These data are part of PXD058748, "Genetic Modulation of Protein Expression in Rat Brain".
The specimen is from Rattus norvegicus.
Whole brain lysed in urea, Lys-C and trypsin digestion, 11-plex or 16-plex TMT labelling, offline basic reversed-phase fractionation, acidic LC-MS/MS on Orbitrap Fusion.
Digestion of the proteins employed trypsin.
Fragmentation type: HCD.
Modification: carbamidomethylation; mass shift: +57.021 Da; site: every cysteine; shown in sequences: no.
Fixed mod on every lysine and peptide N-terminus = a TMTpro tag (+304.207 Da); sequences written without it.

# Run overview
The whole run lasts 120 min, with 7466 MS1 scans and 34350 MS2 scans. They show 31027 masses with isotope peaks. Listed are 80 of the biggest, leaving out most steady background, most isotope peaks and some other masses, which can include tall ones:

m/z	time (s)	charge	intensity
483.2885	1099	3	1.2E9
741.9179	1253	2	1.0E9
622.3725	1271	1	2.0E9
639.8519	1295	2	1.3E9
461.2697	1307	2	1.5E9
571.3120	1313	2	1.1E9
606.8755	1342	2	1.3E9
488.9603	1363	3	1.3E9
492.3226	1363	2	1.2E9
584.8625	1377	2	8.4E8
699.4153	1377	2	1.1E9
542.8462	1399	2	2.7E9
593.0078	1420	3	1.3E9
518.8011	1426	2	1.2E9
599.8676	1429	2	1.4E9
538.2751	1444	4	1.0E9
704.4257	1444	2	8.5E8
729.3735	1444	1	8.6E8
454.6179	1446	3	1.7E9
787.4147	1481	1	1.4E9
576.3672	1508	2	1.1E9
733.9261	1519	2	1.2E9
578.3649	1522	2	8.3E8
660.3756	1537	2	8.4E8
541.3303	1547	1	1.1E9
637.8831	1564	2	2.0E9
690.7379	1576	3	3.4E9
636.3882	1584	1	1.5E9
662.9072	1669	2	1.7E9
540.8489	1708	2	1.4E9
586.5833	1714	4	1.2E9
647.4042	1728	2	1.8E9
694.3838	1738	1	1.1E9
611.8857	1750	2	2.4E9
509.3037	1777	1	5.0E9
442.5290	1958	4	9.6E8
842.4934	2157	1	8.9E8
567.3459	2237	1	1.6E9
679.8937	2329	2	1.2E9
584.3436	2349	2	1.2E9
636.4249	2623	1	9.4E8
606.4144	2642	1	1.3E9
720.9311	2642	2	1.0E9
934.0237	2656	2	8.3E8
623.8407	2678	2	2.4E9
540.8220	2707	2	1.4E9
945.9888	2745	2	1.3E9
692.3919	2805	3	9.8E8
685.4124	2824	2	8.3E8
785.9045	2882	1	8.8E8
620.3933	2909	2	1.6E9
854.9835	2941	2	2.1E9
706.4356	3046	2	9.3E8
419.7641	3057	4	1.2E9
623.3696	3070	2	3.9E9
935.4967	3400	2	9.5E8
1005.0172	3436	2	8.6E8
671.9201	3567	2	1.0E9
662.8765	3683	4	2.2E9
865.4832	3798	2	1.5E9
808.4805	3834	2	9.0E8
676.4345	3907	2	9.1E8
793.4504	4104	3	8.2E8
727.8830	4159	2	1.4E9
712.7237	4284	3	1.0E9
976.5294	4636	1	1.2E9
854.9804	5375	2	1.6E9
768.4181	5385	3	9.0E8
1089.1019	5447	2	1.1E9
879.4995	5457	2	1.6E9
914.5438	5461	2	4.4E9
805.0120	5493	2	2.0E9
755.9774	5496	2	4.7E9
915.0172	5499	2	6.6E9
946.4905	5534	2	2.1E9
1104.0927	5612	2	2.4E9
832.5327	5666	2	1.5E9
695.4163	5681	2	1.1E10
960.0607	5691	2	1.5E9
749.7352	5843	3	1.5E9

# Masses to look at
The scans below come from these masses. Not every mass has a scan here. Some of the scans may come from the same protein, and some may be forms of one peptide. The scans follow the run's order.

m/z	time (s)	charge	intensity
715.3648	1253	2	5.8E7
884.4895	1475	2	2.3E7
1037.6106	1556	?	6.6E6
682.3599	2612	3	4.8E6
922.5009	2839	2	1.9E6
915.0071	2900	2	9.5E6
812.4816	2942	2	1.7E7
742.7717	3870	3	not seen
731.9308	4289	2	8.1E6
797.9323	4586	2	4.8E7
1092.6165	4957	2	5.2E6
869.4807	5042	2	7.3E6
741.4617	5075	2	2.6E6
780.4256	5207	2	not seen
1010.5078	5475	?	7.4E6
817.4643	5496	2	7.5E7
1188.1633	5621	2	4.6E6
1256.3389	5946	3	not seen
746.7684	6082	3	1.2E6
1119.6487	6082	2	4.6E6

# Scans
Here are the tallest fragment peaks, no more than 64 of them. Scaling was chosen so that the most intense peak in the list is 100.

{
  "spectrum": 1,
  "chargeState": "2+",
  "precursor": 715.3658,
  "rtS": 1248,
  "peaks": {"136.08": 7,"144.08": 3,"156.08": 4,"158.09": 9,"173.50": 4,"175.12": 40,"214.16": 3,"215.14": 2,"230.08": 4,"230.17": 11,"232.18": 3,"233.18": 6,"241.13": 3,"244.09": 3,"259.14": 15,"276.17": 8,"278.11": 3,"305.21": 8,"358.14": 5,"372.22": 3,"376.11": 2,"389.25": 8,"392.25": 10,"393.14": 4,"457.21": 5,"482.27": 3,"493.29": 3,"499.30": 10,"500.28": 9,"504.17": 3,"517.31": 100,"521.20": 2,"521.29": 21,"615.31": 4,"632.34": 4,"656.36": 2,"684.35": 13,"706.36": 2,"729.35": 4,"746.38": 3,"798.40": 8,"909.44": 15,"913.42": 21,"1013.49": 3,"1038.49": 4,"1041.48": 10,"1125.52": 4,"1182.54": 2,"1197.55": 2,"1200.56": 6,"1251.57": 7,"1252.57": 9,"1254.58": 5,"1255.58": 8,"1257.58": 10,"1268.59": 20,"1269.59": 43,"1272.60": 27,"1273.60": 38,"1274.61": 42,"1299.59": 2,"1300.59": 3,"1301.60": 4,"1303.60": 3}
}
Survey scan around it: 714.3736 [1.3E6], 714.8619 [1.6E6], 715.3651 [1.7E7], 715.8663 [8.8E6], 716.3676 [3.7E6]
Interpretation: SEYNDQLTR
Conf.: 99%
Source protein: Carnitine O-palmitoyltransferase 2, mitochondrial (Cpt2, P18886)
Marked peaks: 136.08 -> Imm-Y, 158.09 -> y1-NH3, 175.12 -> y1, 215.14 -> internal LT, 230.08 -> internal ND, 244.09 -> internal DQ, 259.14 -> y2-NH3, 276.17 -> y2, 278.11 -> internal YN, 305.21 -> cleaved tag, 358.14 -> internal NDQ, 372.22 -> y3-NH3, 389.25 -> y3, 392.25 -> b1, 393.14 -> internal YND, 493.29 -> a2, 499.30 -> y4-H2O, 500.28 -> y4-NH3, 517.31 -> y4, 521.20 -> internal YNDQ, 521.29 -> b2, 615.31 -> y5-NH3, 632.34 -> y5, 656.36 -> a3, 684.35 -> b3, 706.36 -> prec-H2O^2, 729.35 -> y6-NH3, 746.38 -> y6, 798.40 -> b4, 909.44 -> y7, 913.42 -> b5, 1013.49 -> a6, 1038.49 -> y8, 1041.48 -> b6

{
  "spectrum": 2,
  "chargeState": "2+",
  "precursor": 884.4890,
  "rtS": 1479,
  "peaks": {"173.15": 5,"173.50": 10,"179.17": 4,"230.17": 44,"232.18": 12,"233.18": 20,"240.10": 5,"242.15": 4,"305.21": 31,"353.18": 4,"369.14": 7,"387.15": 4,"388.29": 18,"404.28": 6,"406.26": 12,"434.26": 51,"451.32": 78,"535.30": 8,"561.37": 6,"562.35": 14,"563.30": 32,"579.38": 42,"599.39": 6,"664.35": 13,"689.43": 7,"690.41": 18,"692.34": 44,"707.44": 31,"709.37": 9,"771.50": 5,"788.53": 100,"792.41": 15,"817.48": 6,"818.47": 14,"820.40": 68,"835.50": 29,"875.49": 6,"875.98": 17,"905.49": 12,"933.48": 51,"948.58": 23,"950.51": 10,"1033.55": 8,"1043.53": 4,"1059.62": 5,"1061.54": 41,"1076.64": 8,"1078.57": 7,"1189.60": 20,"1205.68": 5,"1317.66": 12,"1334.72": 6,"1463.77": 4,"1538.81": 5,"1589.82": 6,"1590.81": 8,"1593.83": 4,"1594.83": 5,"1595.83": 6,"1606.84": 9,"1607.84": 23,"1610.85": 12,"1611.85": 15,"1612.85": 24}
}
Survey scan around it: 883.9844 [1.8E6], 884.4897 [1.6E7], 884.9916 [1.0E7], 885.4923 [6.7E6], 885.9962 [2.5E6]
Interpretation: EEEQLQQQK
Conf.: 99%
Source protein: Ubiquitin carboxyl-terminal hydrolase 8 (Usp8, D3ZN39)
Marked peaks: 242.15 -> internal QL, 305.21 -> cleaved tag, 369.14 -> internal EEQ-H2O, 387.15 -> internal EEQ, 406.26 -> a1, 434.26 -> b1, 451.32 -> y1, 535.30 -> a2, 561.37 -> y2-H2O, 562.35 -> y2-NH3, 563.30 -> b2, 579.38 -> y2, 664.35 -> a3, 689.43 -> y3-H2O, 690.41 -> y3-NH3, 692.34 -> b3, 707.44 -> y3, 792.41 -> a4, 817.48 -> y4-H2O, 818.47 -> y4-NH3, 820.40 -> b4, 835.50 -> y4, 875.49 -> prec-H2O^2, 875.98 -> prec-NH3^2, 905.49 -> a5, 933.48 -> b5, 948.58 -> y5, 1033.55 -> a6, 1043.53 -> b6-H2O, 1059.62 -> y6-NH3, 1061.54 -> b6, 1076.64 -> y6, 1189.60 -> b7, 1205.68 -> y7, 1317.66 -> b8, 1334.72 -> y8

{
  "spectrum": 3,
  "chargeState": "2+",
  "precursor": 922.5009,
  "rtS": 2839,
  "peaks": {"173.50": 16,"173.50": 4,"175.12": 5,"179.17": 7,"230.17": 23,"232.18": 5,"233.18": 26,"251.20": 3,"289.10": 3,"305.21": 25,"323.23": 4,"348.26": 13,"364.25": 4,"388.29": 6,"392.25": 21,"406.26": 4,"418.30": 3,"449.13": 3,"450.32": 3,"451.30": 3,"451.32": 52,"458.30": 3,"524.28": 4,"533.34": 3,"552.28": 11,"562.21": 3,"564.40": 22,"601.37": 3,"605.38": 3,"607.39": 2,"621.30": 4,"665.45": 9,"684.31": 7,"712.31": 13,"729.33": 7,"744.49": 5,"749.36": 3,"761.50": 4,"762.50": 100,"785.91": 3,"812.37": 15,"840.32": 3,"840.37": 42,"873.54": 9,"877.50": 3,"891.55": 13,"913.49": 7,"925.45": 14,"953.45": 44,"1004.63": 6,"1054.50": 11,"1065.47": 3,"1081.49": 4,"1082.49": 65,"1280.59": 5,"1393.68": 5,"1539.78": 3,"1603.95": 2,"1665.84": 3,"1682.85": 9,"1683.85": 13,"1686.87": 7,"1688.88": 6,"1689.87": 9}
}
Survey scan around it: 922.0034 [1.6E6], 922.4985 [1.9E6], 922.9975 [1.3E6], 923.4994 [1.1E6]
Interpretation: SCCQLEPTLK
Conf.: 99%
Source protein: D-amino-acid oxidase (Dao, O35078)
Marked peaks: 289.10 -> internal CQ, 305.21 -> cleaved tag, 364.25 -> a1, 392.25 -> b1, 449.13 -> internal CCQ, 451.32 -> y1, 524.28 -> a2, 552.28 -> b2, 562.21 -> internal CCQL, 564.40 -> y2, 665.45 -> y3, 684.31 -> a3, 712.31 -> b3, 744.49 -> y4-H2O, 762.50 -> y4, 812.37 -> a4, 840.37 -> b4, 873.54 -> y5-H2O, 891.55 -> y5, 913.49 -> prec-H2O^2, 925.45 -> a5, 953.45 -> b5, 1004.63 -> y6, 1054.50 -> a6, 1065.47 -> b6-NH3, 1082.49 -> b6, 1280.59 -> b8, 1393.68 -> b9

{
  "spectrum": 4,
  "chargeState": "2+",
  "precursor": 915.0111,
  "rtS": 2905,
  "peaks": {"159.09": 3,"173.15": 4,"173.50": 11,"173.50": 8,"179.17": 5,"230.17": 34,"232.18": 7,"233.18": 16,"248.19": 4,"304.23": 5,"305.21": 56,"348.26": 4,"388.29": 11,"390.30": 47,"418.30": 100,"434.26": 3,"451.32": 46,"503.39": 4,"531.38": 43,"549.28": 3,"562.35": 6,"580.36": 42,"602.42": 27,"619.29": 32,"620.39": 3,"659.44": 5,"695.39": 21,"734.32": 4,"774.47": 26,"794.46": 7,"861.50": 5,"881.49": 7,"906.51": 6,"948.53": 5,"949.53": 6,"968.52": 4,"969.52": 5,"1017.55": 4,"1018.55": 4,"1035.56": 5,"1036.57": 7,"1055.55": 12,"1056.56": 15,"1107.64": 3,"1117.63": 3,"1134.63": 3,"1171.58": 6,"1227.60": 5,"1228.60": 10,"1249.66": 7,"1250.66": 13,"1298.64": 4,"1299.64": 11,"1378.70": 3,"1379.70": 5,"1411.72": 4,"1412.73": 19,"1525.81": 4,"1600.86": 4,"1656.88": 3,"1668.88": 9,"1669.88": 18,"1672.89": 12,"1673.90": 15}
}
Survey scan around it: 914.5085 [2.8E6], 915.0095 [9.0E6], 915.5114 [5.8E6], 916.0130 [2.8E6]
Interpretation: ILAGDSSSVDEK
Conf.: 99%
Source protein: Protein unc-13 homolog C (Unc13c, Q62770)
Marked peaks: 305.21 -> cleaved tag, 390.30 -> a1, 418.30 -> b1, 451.32 -> y1, 503.39 -> a2, 531.38 -> b2, 562.35 -> y2-H2O, 580.36 -> y2, 602.42 -> b3, 659.44 -> b4, 695.39 -> y3, 774.47 -> b5, 794.46 -> y4, 861.50 -> b6, 881.49 -> y5, 948.53 -> b7, 968.52 -> y6, 969.52 -> y6 M+1, 1017.55 -> b8-H2O, 1018.55 -> b8-H2O M+1, 1035.56 -> b8, 1055.55 -> y7, 1056.56 -> y7 M+1, 1134.63 -> b9, 1227.60 -> y9, 1249.66 -> b10, 1298.64 -> y10, 1378.70 -> b11, 1379.70 -> b11 M+1, 1411.72 -> y11

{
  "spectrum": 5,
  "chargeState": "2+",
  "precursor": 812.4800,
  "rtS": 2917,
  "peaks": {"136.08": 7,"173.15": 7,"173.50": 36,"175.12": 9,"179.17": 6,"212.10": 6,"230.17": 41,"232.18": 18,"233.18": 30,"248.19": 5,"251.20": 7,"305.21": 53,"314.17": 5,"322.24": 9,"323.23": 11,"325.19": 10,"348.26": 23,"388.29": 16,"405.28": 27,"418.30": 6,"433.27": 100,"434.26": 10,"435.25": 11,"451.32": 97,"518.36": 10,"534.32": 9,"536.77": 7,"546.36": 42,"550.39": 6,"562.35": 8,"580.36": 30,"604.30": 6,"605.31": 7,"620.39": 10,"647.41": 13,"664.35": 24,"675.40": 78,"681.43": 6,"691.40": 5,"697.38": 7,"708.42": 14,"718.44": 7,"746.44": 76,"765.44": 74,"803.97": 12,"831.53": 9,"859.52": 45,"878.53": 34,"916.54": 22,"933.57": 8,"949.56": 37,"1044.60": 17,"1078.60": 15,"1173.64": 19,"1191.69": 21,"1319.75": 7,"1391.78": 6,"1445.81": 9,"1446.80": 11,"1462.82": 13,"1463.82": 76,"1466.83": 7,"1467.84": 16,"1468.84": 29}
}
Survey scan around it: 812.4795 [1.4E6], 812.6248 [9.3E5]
Interpretation: QLEALGQEK
Conf.: 99%
Source protein: Keratin, type II cytoskeletal 8 (Krt8, Q10758) (or a close relative)
Marked peaks: 305.21 -> cleaved tag, 314.17 -> internal LEA, 405.28 -> a1, 433.27 -> b1, 451.32 -> y1, 518.36 -> a2, 546.36 -> b2, 562.35 -> y2-H2O, 580.36 -> y2, 647.41 -> a3, 675.40 -> b3, 691.40 -> y3-NH3, 708.42 -> y3, 718.44 -> a4, 746.44 -> b4, 765.44 -> y4, 803.97 -> prec-NH3^2, 831.53 -> a5, 859.52 -> b5, 878.53 -> y5, 916.54 -> b6, 949.56 -> y6, 1044.60 -> b7, 1078.60 -> y7, 1173.64 -> b8, 1191.69 -> y8

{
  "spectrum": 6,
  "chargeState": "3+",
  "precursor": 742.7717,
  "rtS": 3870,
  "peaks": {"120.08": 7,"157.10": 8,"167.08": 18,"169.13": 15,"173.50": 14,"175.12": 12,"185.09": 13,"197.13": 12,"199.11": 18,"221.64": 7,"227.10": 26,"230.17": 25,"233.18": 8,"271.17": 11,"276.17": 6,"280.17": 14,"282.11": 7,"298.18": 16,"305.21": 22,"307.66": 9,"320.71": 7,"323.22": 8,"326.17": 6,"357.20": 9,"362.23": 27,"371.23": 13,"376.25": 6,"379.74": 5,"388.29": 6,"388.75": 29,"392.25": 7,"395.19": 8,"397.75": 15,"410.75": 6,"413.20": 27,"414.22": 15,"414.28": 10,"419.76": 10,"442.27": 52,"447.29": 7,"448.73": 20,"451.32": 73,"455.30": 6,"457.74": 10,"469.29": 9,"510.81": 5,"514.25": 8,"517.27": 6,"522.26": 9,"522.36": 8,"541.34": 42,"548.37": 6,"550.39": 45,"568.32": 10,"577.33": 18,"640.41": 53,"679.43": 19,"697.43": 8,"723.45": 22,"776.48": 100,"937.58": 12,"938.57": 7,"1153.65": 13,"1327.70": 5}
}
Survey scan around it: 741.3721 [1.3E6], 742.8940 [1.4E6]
Interpretation: HVVTPVTDPSLPEVK
Conf.: 99%
Source protein: SUN domain-containing ossification factor (Suco, Q710E6)
Marked peaks: 157.10 -> internal PS-CO, 167.08 -> internal PS-H2O, 169.13 -> internal PV-CO, 185.09 -> internal PS, 197.13 -> internal PV, 199.11 -> internal TP, 221.64 -> b1^2, 227.10 -> internal PE, 271.17 -> b2^2, 280.17 -> internal VTP-H2O, 298.18 -> internal VTP, 305.21 -> cleaved tag, 320.71 -> b3^2, 326.17 -> internal PEV, 362.23 -> b4-H2O^2, 371.23 -> b4^2, 379.74 -> y4-H2O^2, 388.75 -> y4^2, 410.75 -> b5-H2O^2, 413.20 -> internal PVTD, 414.28 -> a1, 419.76 -> b5^2, 442.27 -> b1, 451.32 -> y1, 469.29 -> b6^2, 510.81 -> b7-H2O^2, 541.34 -> b2, 550.39 -> y2, 568.32 -> b8-H2O^2, 577.33 -> b8^2, 640.41 -> b3, 679.43 -> y3, 723.45 -> b4-H2O, 776.48 -> y4, 937.58 -> b6, 1153.65 -> b8

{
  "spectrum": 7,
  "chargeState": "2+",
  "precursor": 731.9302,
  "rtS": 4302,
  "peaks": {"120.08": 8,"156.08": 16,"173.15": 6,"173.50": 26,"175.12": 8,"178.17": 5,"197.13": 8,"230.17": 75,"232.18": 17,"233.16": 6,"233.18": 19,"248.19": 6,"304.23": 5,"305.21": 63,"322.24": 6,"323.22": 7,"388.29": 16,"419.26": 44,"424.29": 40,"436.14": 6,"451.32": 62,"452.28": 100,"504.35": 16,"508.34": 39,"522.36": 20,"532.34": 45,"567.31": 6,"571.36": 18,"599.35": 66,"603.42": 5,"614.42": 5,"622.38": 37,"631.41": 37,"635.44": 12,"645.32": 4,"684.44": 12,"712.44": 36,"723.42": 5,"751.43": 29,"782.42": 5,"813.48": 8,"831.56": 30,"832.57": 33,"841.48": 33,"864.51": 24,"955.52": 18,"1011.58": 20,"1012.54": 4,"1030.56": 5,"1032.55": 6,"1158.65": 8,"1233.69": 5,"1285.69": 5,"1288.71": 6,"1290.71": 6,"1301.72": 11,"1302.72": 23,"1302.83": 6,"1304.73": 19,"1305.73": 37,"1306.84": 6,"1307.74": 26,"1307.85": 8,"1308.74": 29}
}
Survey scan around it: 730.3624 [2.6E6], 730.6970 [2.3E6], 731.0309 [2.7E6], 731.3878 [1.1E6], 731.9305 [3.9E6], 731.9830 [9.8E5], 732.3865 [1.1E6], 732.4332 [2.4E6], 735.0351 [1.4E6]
Interpretation: FFLENGK
Conf.: 99%
Source protein: Synaptic vesicle glycoprotein 2A (Sv2a, Q02563)
Marked peaks: 120.08 -> Imm-F, 305.21 -> cleaved tag, 424.29 -> a1, 451.32 -> y1, 452.28 -> b1, 508.34 -> y2, 571.36 -> a2, 599.35 -> b2, 622.38 -> y3, 684.44 -> a3, 712.44 -> b3, 723.42 -> prec-NH3^2, 751.43 -> y4, 813.48 -> a4, 841.48 -> b4, 864.51 -> y5, 955.52 -> b5, 1011.58 -> y6, 1012.54 -> b6

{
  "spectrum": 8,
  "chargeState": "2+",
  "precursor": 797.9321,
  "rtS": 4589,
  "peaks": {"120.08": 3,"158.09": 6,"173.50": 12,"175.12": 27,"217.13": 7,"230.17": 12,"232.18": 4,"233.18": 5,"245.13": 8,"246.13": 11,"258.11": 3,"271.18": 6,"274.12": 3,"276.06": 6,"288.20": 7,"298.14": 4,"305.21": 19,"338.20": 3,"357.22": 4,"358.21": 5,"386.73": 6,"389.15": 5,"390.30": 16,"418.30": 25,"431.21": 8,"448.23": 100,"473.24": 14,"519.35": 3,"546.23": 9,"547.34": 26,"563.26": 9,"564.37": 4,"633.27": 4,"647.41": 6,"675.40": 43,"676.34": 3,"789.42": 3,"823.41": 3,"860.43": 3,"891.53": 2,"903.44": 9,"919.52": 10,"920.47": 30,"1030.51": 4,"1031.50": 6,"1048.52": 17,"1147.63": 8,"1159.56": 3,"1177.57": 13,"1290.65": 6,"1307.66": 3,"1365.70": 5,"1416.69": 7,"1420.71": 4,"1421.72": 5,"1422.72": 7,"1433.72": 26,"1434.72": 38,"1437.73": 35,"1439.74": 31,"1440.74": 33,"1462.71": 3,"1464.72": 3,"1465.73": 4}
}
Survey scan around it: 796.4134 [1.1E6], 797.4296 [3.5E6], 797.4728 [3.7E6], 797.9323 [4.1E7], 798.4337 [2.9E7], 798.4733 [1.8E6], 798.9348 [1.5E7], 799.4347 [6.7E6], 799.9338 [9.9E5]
Interpretation: LEQPFIDCIR
Conf.: 99%
Source protein: Prolyl endopeptidase-like (Prepl, Q5HZA6)
Marked peaks: 120.08 -> Imm-F, 158.09 -> y1-NH3, 175.12 -> y1, 217.13 -> internal PF-CO, 245.13 -> internal PF, 246.13 -> internal CI-CO, 258.11 -> internal EQ, 271.18 -> y2-NH3, 274.12 -> internal CI, 276.06 -> internal DC, 288.20 -> y2, 305.21 -> cleaved tag, 358.21 -> internal PFI, 389.15 -> internal IDC, 390.30 -> a1, 418.30 -> b1, 431.21 -> y3-NH3, 448.23 -> y3, 473.24 -> internal PFID, 519.35 -> a2, 546.23 -> y4-NH3, 547.34 -> b2, 563.26 -> y4, 633.27 -> internal PFIDC, 647.41 -> a3, 675.40 -> b3, 676.34 -> y5, 789.42 -> prec-NH3^2, 823.41 -> y6, 891.53 -> a5, 903.44 -> y7-NH3, 919.52 -> b5, 920.47 -> y7, 1030.51 -> y8-H2O, 1031.50 -> y8-NH3, 1048.52 -> y8, 1147.63 -> b7, 1159.56 -> y9-H2O, 1177.57 -> y9, 1307.66 -> b8

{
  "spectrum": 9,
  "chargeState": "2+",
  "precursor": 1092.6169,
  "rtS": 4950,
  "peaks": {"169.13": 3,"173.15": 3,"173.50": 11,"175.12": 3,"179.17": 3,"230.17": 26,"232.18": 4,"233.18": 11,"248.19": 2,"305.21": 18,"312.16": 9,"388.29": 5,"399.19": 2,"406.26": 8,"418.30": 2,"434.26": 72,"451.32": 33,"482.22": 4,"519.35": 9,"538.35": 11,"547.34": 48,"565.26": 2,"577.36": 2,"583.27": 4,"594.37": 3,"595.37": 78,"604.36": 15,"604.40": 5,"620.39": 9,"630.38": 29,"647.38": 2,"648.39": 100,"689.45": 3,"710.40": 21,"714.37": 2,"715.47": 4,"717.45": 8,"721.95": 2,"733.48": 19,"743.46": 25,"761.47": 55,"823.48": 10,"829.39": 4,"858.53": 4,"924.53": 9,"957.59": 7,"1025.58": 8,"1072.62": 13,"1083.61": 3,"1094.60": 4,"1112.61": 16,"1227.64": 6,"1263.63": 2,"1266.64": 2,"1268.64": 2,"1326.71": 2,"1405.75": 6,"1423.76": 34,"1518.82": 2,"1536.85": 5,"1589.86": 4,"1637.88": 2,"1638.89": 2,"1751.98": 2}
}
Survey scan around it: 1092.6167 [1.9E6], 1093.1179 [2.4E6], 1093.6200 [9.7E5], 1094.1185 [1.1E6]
Interpretation: ELTLPVDSTTLDGSK
Conf.: 99%
Source protein: KIAA0319 like (Kiaa0319l, A0A8I6APE1)
Marked peaks: 305.21 -> cleaved tag, 312.16 -> internal PVD, 399.19 -> internal PVDS, 406.26 -> a1, 434.26 -> b1, 451.32 -> y1, 519.35 -> a2, 538.35 -> y2, 547.34 -> b2, 577.36 -> y3-H2O, 595.37 -> y3, 620.39 -> a3, 630.38 -> b3-H2O, 648.39 -> b3, 710.40 -> y4, 733.48 -> a4, 743.46 -> b4-H2O, 761.47 -> b4, 823.48 -> y5, 858.53 -> b5, 924.53 -> y6, 957.59 -> b6, 1025.58 -> y7, 1072.62 -> b7, 1083.61 -> prec-H2O^2, 1094.60 -> y8-H2O, 1112.61 -> y8, 1227.64 -> y9, 1326.71 -> y10, 1405.75 -> y11-H2O, 1423.76 -> y11, 1536.85 -> y12, 1589.86 -> b12, 1637.88 -> y13, 1638.89 -> y13 M+1

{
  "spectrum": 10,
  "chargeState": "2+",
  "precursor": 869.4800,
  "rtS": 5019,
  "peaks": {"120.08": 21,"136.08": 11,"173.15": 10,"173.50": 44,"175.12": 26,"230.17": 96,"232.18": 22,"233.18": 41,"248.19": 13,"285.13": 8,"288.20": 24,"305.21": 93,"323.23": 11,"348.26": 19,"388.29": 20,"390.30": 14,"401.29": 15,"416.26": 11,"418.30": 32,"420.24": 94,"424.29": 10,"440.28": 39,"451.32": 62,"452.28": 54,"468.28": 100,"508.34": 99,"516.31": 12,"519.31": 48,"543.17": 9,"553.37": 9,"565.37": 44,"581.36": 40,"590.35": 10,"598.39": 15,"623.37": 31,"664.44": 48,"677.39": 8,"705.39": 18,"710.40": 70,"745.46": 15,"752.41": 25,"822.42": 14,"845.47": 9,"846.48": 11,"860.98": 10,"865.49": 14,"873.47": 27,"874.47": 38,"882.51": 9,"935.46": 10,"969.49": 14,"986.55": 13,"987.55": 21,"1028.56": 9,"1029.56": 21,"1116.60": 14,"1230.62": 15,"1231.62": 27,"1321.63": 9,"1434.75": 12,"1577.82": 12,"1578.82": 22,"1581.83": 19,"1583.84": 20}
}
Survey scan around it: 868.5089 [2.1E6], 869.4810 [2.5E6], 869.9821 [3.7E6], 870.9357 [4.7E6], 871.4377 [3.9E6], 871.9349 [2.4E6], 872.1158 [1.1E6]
Interpretation: YLEYLEDGK
Conf.: 99%
Source protein: WD repeat-containing protein 26 (Wdr26, F1LTR1)
Marked peaks: 136.08 -> Imm-Y, 305.21 -> cleaved tag, 440.28 -> a1, 451.32 -> y1, 468.28 -> b1, 508.34 -> y2, 553.37 -> a2, 581.36 -> b2, 623.37 -> y3, 710.40 -> b3, 752.41 -> y4, 845.47 -> a4, 865.49 -> y5, 873.47 -> b4, 986.55 -> b5, 1028.56 -> y6, 1230.62 -> b7

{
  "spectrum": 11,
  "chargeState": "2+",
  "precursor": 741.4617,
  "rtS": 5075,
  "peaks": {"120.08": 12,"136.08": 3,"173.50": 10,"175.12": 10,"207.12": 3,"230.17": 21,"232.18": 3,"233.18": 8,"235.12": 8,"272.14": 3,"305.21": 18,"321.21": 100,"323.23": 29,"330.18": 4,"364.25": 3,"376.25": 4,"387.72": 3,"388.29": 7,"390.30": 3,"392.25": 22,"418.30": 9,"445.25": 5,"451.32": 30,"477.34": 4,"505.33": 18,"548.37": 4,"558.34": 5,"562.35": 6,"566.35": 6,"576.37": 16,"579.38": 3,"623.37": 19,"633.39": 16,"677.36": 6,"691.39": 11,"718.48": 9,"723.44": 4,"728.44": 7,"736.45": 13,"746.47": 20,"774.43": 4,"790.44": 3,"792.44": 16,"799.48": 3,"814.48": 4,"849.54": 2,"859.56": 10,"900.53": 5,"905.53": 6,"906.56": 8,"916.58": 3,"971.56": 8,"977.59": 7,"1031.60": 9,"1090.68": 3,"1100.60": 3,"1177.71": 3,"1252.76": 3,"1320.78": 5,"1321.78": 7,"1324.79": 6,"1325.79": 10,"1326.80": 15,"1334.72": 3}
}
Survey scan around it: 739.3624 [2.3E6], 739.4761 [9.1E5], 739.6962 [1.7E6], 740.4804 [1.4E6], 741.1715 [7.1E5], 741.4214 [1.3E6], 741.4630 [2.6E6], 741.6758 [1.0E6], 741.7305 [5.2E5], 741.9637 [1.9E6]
Interpretation: SLAGLLGDK
Conf.: 99%
Source protein: Failed axon connections homolog (Faxc, D3ZAT9)
Marked peaks: 305.21 -> cleaved tag, 364.25 -> a1, 392.25 -> b1, 451.32 -> y1, 477.34 -> a2, 505.33 -> b2, 548.37 -> a3, 566.35 -> y2, 576.37 -> b3, 623.37 -> y3, 633.39 -> b4, 718.48 -> a5, 736.45 -> y4, 746.47 -> b5, 849.54 -> y5, 859.56 -> b6, 906.56 -> y6, 916.58 -> b7, 977.59 -> y7, 1031.60 -> b8, 1090.68 -> y8

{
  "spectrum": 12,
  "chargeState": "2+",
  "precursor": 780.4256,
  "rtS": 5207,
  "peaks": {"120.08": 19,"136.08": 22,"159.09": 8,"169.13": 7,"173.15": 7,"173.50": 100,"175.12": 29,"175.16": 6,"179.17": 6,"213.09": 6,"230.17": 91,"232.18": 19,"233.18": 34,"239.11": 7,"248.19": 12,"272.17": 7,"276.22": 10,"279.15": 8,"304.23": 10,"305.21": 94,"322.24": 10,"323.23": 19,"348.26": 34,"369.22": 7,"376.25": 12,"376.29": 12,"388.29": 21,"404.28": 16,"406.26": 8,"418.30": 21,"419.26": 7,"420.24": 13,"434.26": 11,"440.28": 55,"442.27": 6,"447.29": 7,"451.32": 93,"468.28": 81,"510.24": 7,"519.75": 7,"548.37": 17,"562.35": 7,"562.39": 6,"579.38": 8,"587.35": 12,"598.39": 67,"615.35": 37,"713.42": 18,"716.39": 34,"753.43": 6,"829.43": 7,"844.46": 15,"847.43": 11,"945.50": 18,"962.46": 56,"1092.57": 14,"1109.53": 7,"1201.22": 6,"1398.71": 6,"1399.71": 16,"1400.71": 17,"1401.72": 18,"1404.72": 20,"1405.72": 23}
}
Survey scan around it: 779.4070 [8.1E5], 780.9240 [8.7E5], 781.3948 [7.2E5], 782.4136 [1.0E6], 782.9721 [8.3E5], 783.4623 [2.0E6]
Interpretation: YFTMDFK
Conf.: 99%
Source protein: Pituitary adenylate cyclase-activating polypeptide type I receptor (Adcyap1r1, P32215)
Marked peaks: 120.08 -> Imm-F, 136.08 -> Imm-Y, 305.21 -> cleaved tag, 440.28 -> a1, 451.32 -> y1, 468.28 -> b1, 587.35 -> a2, 598.39 -> y2, 615.35 -> b2, 713.42 -> y3, 716.39 -> b3, 829.43 -> b4-H2O, 844.46 -> y4, 847.43 -> b4, 945.50 -> y5, 962.46 -> b5, 1092.57 -> y6, 1109.53 -> b6

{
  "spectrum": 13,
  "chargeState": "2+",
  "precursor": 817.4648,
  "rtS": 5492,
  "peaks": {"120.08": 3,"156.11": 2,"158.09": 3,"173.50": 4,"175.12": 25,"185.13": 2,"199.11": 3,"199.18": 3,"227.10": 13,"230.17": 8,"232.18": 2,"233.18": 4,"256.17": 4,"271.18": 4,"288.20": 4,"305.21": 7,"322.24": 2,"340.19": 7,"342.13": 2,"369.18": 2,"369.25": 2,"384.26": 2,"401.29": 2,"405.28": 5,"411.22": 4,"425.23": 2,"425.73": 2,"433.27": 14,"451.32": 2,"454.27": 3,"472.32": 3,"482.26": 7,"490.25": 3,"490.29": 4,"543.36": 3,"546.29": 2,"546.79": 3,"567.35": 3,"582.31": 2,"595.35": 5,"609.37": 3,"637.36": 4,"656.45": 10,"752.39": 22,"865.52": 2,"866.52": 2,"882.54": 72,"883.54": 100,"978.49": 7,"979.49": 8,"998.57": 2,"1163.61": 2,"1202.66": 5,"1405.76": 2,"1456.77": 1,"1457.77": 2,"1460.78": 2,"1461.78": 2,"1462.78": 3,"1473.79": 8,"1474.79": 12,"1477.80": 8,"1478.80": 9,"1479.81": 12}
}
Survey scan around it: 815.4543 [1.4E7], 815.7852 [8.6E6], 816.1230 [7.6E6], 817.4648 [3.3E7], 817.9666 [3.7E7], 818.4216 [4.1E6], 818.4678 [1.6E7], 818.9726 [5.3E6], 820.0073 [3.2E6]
Interpretation: QGFDPEIAALIR
Conf.: 99%
Source protein: Transmembrane protein 178B (Tmem178b, A0A8I6A4J4)
Marked peaks: 120.08 -> Imm-F, 158.09 -> y1-NH3, 175.12 -> y1, 185.13 -> internal IA, 199.11 -> internal PE-CO, 227.10 -> internal PE, 256.17 -> internal IAA, 271.18 -> y2-NH3, 288.20 -> y2, 305.21 -> cleaved tag, 340.19 -> internal PEI, 342.13 -> internal DPE, 369.25 -> internal IAAL, 384.26 -> y3-NH3, 401.29 -> y3, 405.28 -> a1, 411.22 -> internal PEIA, 433.27 -> b1, 472.32 -> y4, 482.26 -> internal PEIAA, 490.29 -> b2, 543.36 -> y5, 595.35 -> internal PEIAAL, 609.37 -> a3, 637.36 -> b3, 656.45 -> y6, 752.39 -> b4, 865.52 -> y8-NH3, 882.54 -> y8, 978.49 -> b6, 979.49 -> b6 M+1

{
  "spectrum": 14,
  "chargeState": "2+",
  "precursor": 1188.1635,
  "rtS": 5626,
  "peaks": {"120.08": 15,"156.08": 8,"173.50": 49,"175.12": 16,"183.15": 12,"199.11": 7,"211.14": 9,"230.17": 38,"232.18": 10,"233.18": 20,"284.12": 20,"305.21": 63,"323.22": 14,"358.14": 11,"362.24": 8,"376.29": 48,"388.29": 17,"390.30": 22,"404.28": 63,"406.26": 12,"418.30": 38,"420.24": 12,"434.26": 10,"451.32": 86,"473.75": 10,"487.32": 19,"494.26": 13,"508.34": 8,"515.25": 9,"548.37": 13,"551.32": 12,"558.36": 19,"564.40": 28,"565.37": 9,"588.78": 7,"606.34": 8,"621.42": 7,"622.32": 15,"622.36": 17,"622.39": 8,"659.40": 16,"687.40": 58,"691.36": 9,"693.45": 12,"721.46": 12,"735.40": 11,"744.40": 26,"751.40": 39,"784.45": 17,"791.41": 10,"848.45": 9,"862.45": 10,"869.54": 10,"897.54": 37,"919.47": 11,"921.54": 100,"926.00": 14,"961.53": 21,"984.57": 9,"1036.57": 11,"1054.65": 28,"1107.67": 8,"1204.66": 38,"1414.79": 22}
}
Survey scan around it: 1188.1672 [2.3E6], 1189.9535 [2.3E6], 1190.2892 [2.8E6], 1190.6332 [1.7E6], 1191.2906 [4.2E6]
Interpretation: VM[Oxidation]AEPIPLPADPMELK
Conf.: 99%
Source protein: Surfeit locus protein 1 (Surf4, A0A8L2UMZ7)
Marked peaks: 284.12 -> internal PAD, 305.21 -> cleaved tag, 358.14 -> internal PME, 376.29 -> a1, 404.28 -> b1, 451.32 -> y1, 487.32 -> b2-CH4SO, 494.26 -> internal PLPAD, 551.32 -> b2, 558.36 -> b3-CH4SO, 564.40 -> y2, 622.36 -> b3, 687.40 -> b4-CH4SO, 693.45 -> y3, 751.40 -> b4, 784.45 -> b5-CH4SO, 848.45 -> b5, 897.54 -> b6-CH4SO, 921.54 -> y5, 961.53 -> b6, 1036.57 -> y6, 1107.67 -> b8-CH4SO, 1204.66 -> y8, 1414.79 -> y10

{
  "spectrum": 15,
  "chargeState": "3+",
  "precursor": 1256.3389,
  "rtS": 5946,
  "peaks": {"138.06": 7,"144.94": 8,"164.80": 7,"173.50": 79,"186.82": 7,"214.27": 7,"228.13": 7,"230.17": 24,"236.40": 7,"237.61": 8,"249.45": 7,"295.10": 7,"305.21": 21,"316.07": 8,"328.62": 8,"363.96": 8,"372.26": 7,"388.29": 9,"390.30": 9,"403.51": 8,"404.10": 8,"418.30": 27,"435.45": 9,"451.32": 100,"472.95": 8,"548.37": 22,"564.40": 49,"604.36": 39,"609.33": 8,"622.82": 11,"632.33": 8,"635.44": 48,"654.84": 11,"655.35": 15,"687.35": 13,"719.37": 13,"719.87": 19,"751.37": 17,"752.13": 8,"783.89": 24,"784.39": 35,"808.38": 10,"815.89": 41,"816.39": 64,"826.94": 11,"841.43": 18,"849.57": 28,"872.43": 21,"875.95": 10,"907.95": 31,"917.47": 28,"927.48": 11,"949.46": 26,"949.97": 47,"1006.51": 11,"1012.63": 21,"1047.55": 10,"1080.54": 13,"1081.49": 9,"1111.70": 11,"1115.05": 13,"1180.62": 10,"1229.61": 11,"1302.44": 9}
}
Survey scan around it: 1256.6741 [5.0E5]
Interpretation: LADVM[Oxidation]EQHQEELATIEALDAGAVYTLALK
Conf.: 99%
Source protein: Cytosolic 10-formyltetrahydrofolate dehydrogenase (Aldh1l1, P28037)
Marked peaks: 228.13 -> internal GAV, 305.21 -> cleaved tag, 390.30 -> a1, 418.30 -> b1, 451.32 -> y1, 564.40 -> y2, 604.36 -> b3, 622.82 -> b8^2, 635.44 -> y3, 751.37 -> b10^2, 815.89 -> b11^2, 816.39 -> b11^2 M+1, 849.57 -> y5, 872.43 -> b12^2, 907.95 -> b13^2, 949.46 -> b14-H2O^2, 949.97 -> b14-H2O^2 M+1, 1006.51 -> b15-NH3^2, 1012.63 -> y6, 1111.70 -> y7, 1115.05 -> b17^2

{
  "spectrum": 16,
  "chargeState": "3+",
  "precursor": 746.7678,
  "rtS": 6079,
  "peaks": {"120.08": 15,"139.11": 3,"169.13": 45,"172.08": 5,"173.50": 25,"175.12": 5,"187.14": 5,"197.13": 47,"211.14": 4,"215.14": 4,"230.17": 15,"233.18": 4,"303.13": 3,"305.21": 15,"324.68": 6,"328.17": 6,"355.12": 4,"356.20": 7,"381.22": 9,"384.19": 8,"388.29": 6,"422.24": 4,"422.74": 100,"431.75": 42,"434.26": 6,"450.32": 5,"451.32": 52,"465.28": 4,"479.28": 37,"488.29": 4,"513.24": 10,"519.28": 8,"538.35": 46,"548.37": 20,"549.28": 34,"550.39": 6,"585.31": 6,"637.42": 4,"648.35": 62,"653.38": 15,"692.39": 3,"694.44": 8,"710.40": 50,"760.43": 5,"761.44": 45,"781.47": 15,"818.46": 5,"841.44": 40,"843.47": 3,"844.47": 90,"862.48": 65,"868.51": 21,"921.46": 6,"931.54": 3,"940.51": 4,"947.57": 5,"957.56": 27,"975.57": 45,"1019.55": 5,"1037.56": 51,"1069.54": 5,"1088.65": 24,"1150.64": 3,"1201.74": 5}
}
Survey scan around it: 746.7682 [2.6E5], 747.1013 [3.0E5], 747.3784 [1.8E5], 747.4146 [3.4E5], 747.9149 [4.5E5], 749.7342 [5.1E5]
Interpretation: EDVLTLLLPVMGDSK
Conf.: 99%
Source protein: 26S proteasome non-ATPase regulatory subunit 2 (Psmd2, Q4FZT9)
Marked peaks: 169.13 -> internal PV-CO, 187.14 -> internal LT-CO, 197.13 -> internal PV, 211.14 -> internal LP, 215.14 -> internal LT, 305.21 -> cleaved tag, 328.17 -> internal PVM, 434.26 -> b1, 451.32 -> y1, 519.28 -> y7^2, 538.35 -> y2, 549.28 -> b2, 648.35 -> b3, 653.38 -> y3, 692.39 -> y4-H2O, 710.40 -> y4, 761.44 -> b4, 841.44 -> y5, 844.47 -> b5-H2O, 862.48 -> b5, 940.51 -> y6, 947.57 -> a6, 957.56 -> b6-H2O, 975.57 -> b6, 1019.55 -> y7-H2O, 1037.56 -> y7, 1088.65 -> b7, 1150.64 -> y8, 1201.74 -> b8

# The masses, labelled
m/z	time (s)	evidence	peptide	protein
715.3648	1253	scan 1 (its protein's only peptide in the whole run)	SEYNDQLTR	Cpt2 (rests on one peptide)
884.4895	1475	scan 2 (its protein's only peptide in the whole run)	EEEQLQQQK	Usp8 (rests on one peptide)
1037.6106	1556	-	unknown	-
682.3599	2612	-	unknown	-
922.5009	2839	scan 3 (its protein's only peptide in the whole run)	SCCQLEPTLK	Dao (rests on one peptide)
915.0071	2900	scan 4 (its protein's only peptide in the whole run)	ILAGDSSSVDEK	Unc13c (rests on one peptide)
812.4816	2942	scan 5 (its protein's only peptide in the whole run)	QLEALGQEK	Krt8 (or a close relative) (rests on one peptide)
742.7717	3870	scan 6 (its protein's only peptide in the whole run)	HVVTPVTDPSLPEVK	Suco (rests on one peptide)
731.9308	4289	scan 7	FFLENGK	Sv2a
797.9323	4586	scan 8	LEQPFIDCIR	Prepl
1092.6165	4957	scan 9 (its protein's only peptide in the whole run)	ELTLPVDSTTLDGSK	KIAA0319 like (A0A8I6APE1) (rests on one peptide)
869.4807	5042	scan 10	YLEYLEDGK	Wdr26
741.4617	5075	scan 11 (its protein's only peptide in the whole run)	SLAGLLGDK	Faxc (rests on one peptide)
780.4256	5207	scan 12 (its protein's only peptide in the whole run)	YFTMDFK	Adcyap1r1 (rests on one peptide)
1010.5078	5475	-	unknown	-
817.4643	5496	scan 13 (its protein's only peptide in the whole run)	QGFDPEIAALIR	Tmem178b (rests on one peptide)
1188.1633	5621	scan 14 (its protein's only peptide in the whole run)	VM[Oxidation]AEPIPLPADPMELK	Surf4 (rests on one peptide)
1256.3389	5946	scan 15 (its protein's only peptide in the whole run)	LADVM[Oxidation]EQHQEELATIEALDAGAVYTLALK	Aldh1l1 (rests on one peptide)
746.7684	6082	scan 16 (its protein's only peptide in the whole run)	EDVLTLLLPVMGDSK	Psmd2 (rests on one peptide)
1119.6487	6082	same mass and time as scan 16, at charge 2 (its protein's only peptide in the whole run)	EDVLTLLLPVMGDSK	Psmd2 (rests on one peptide)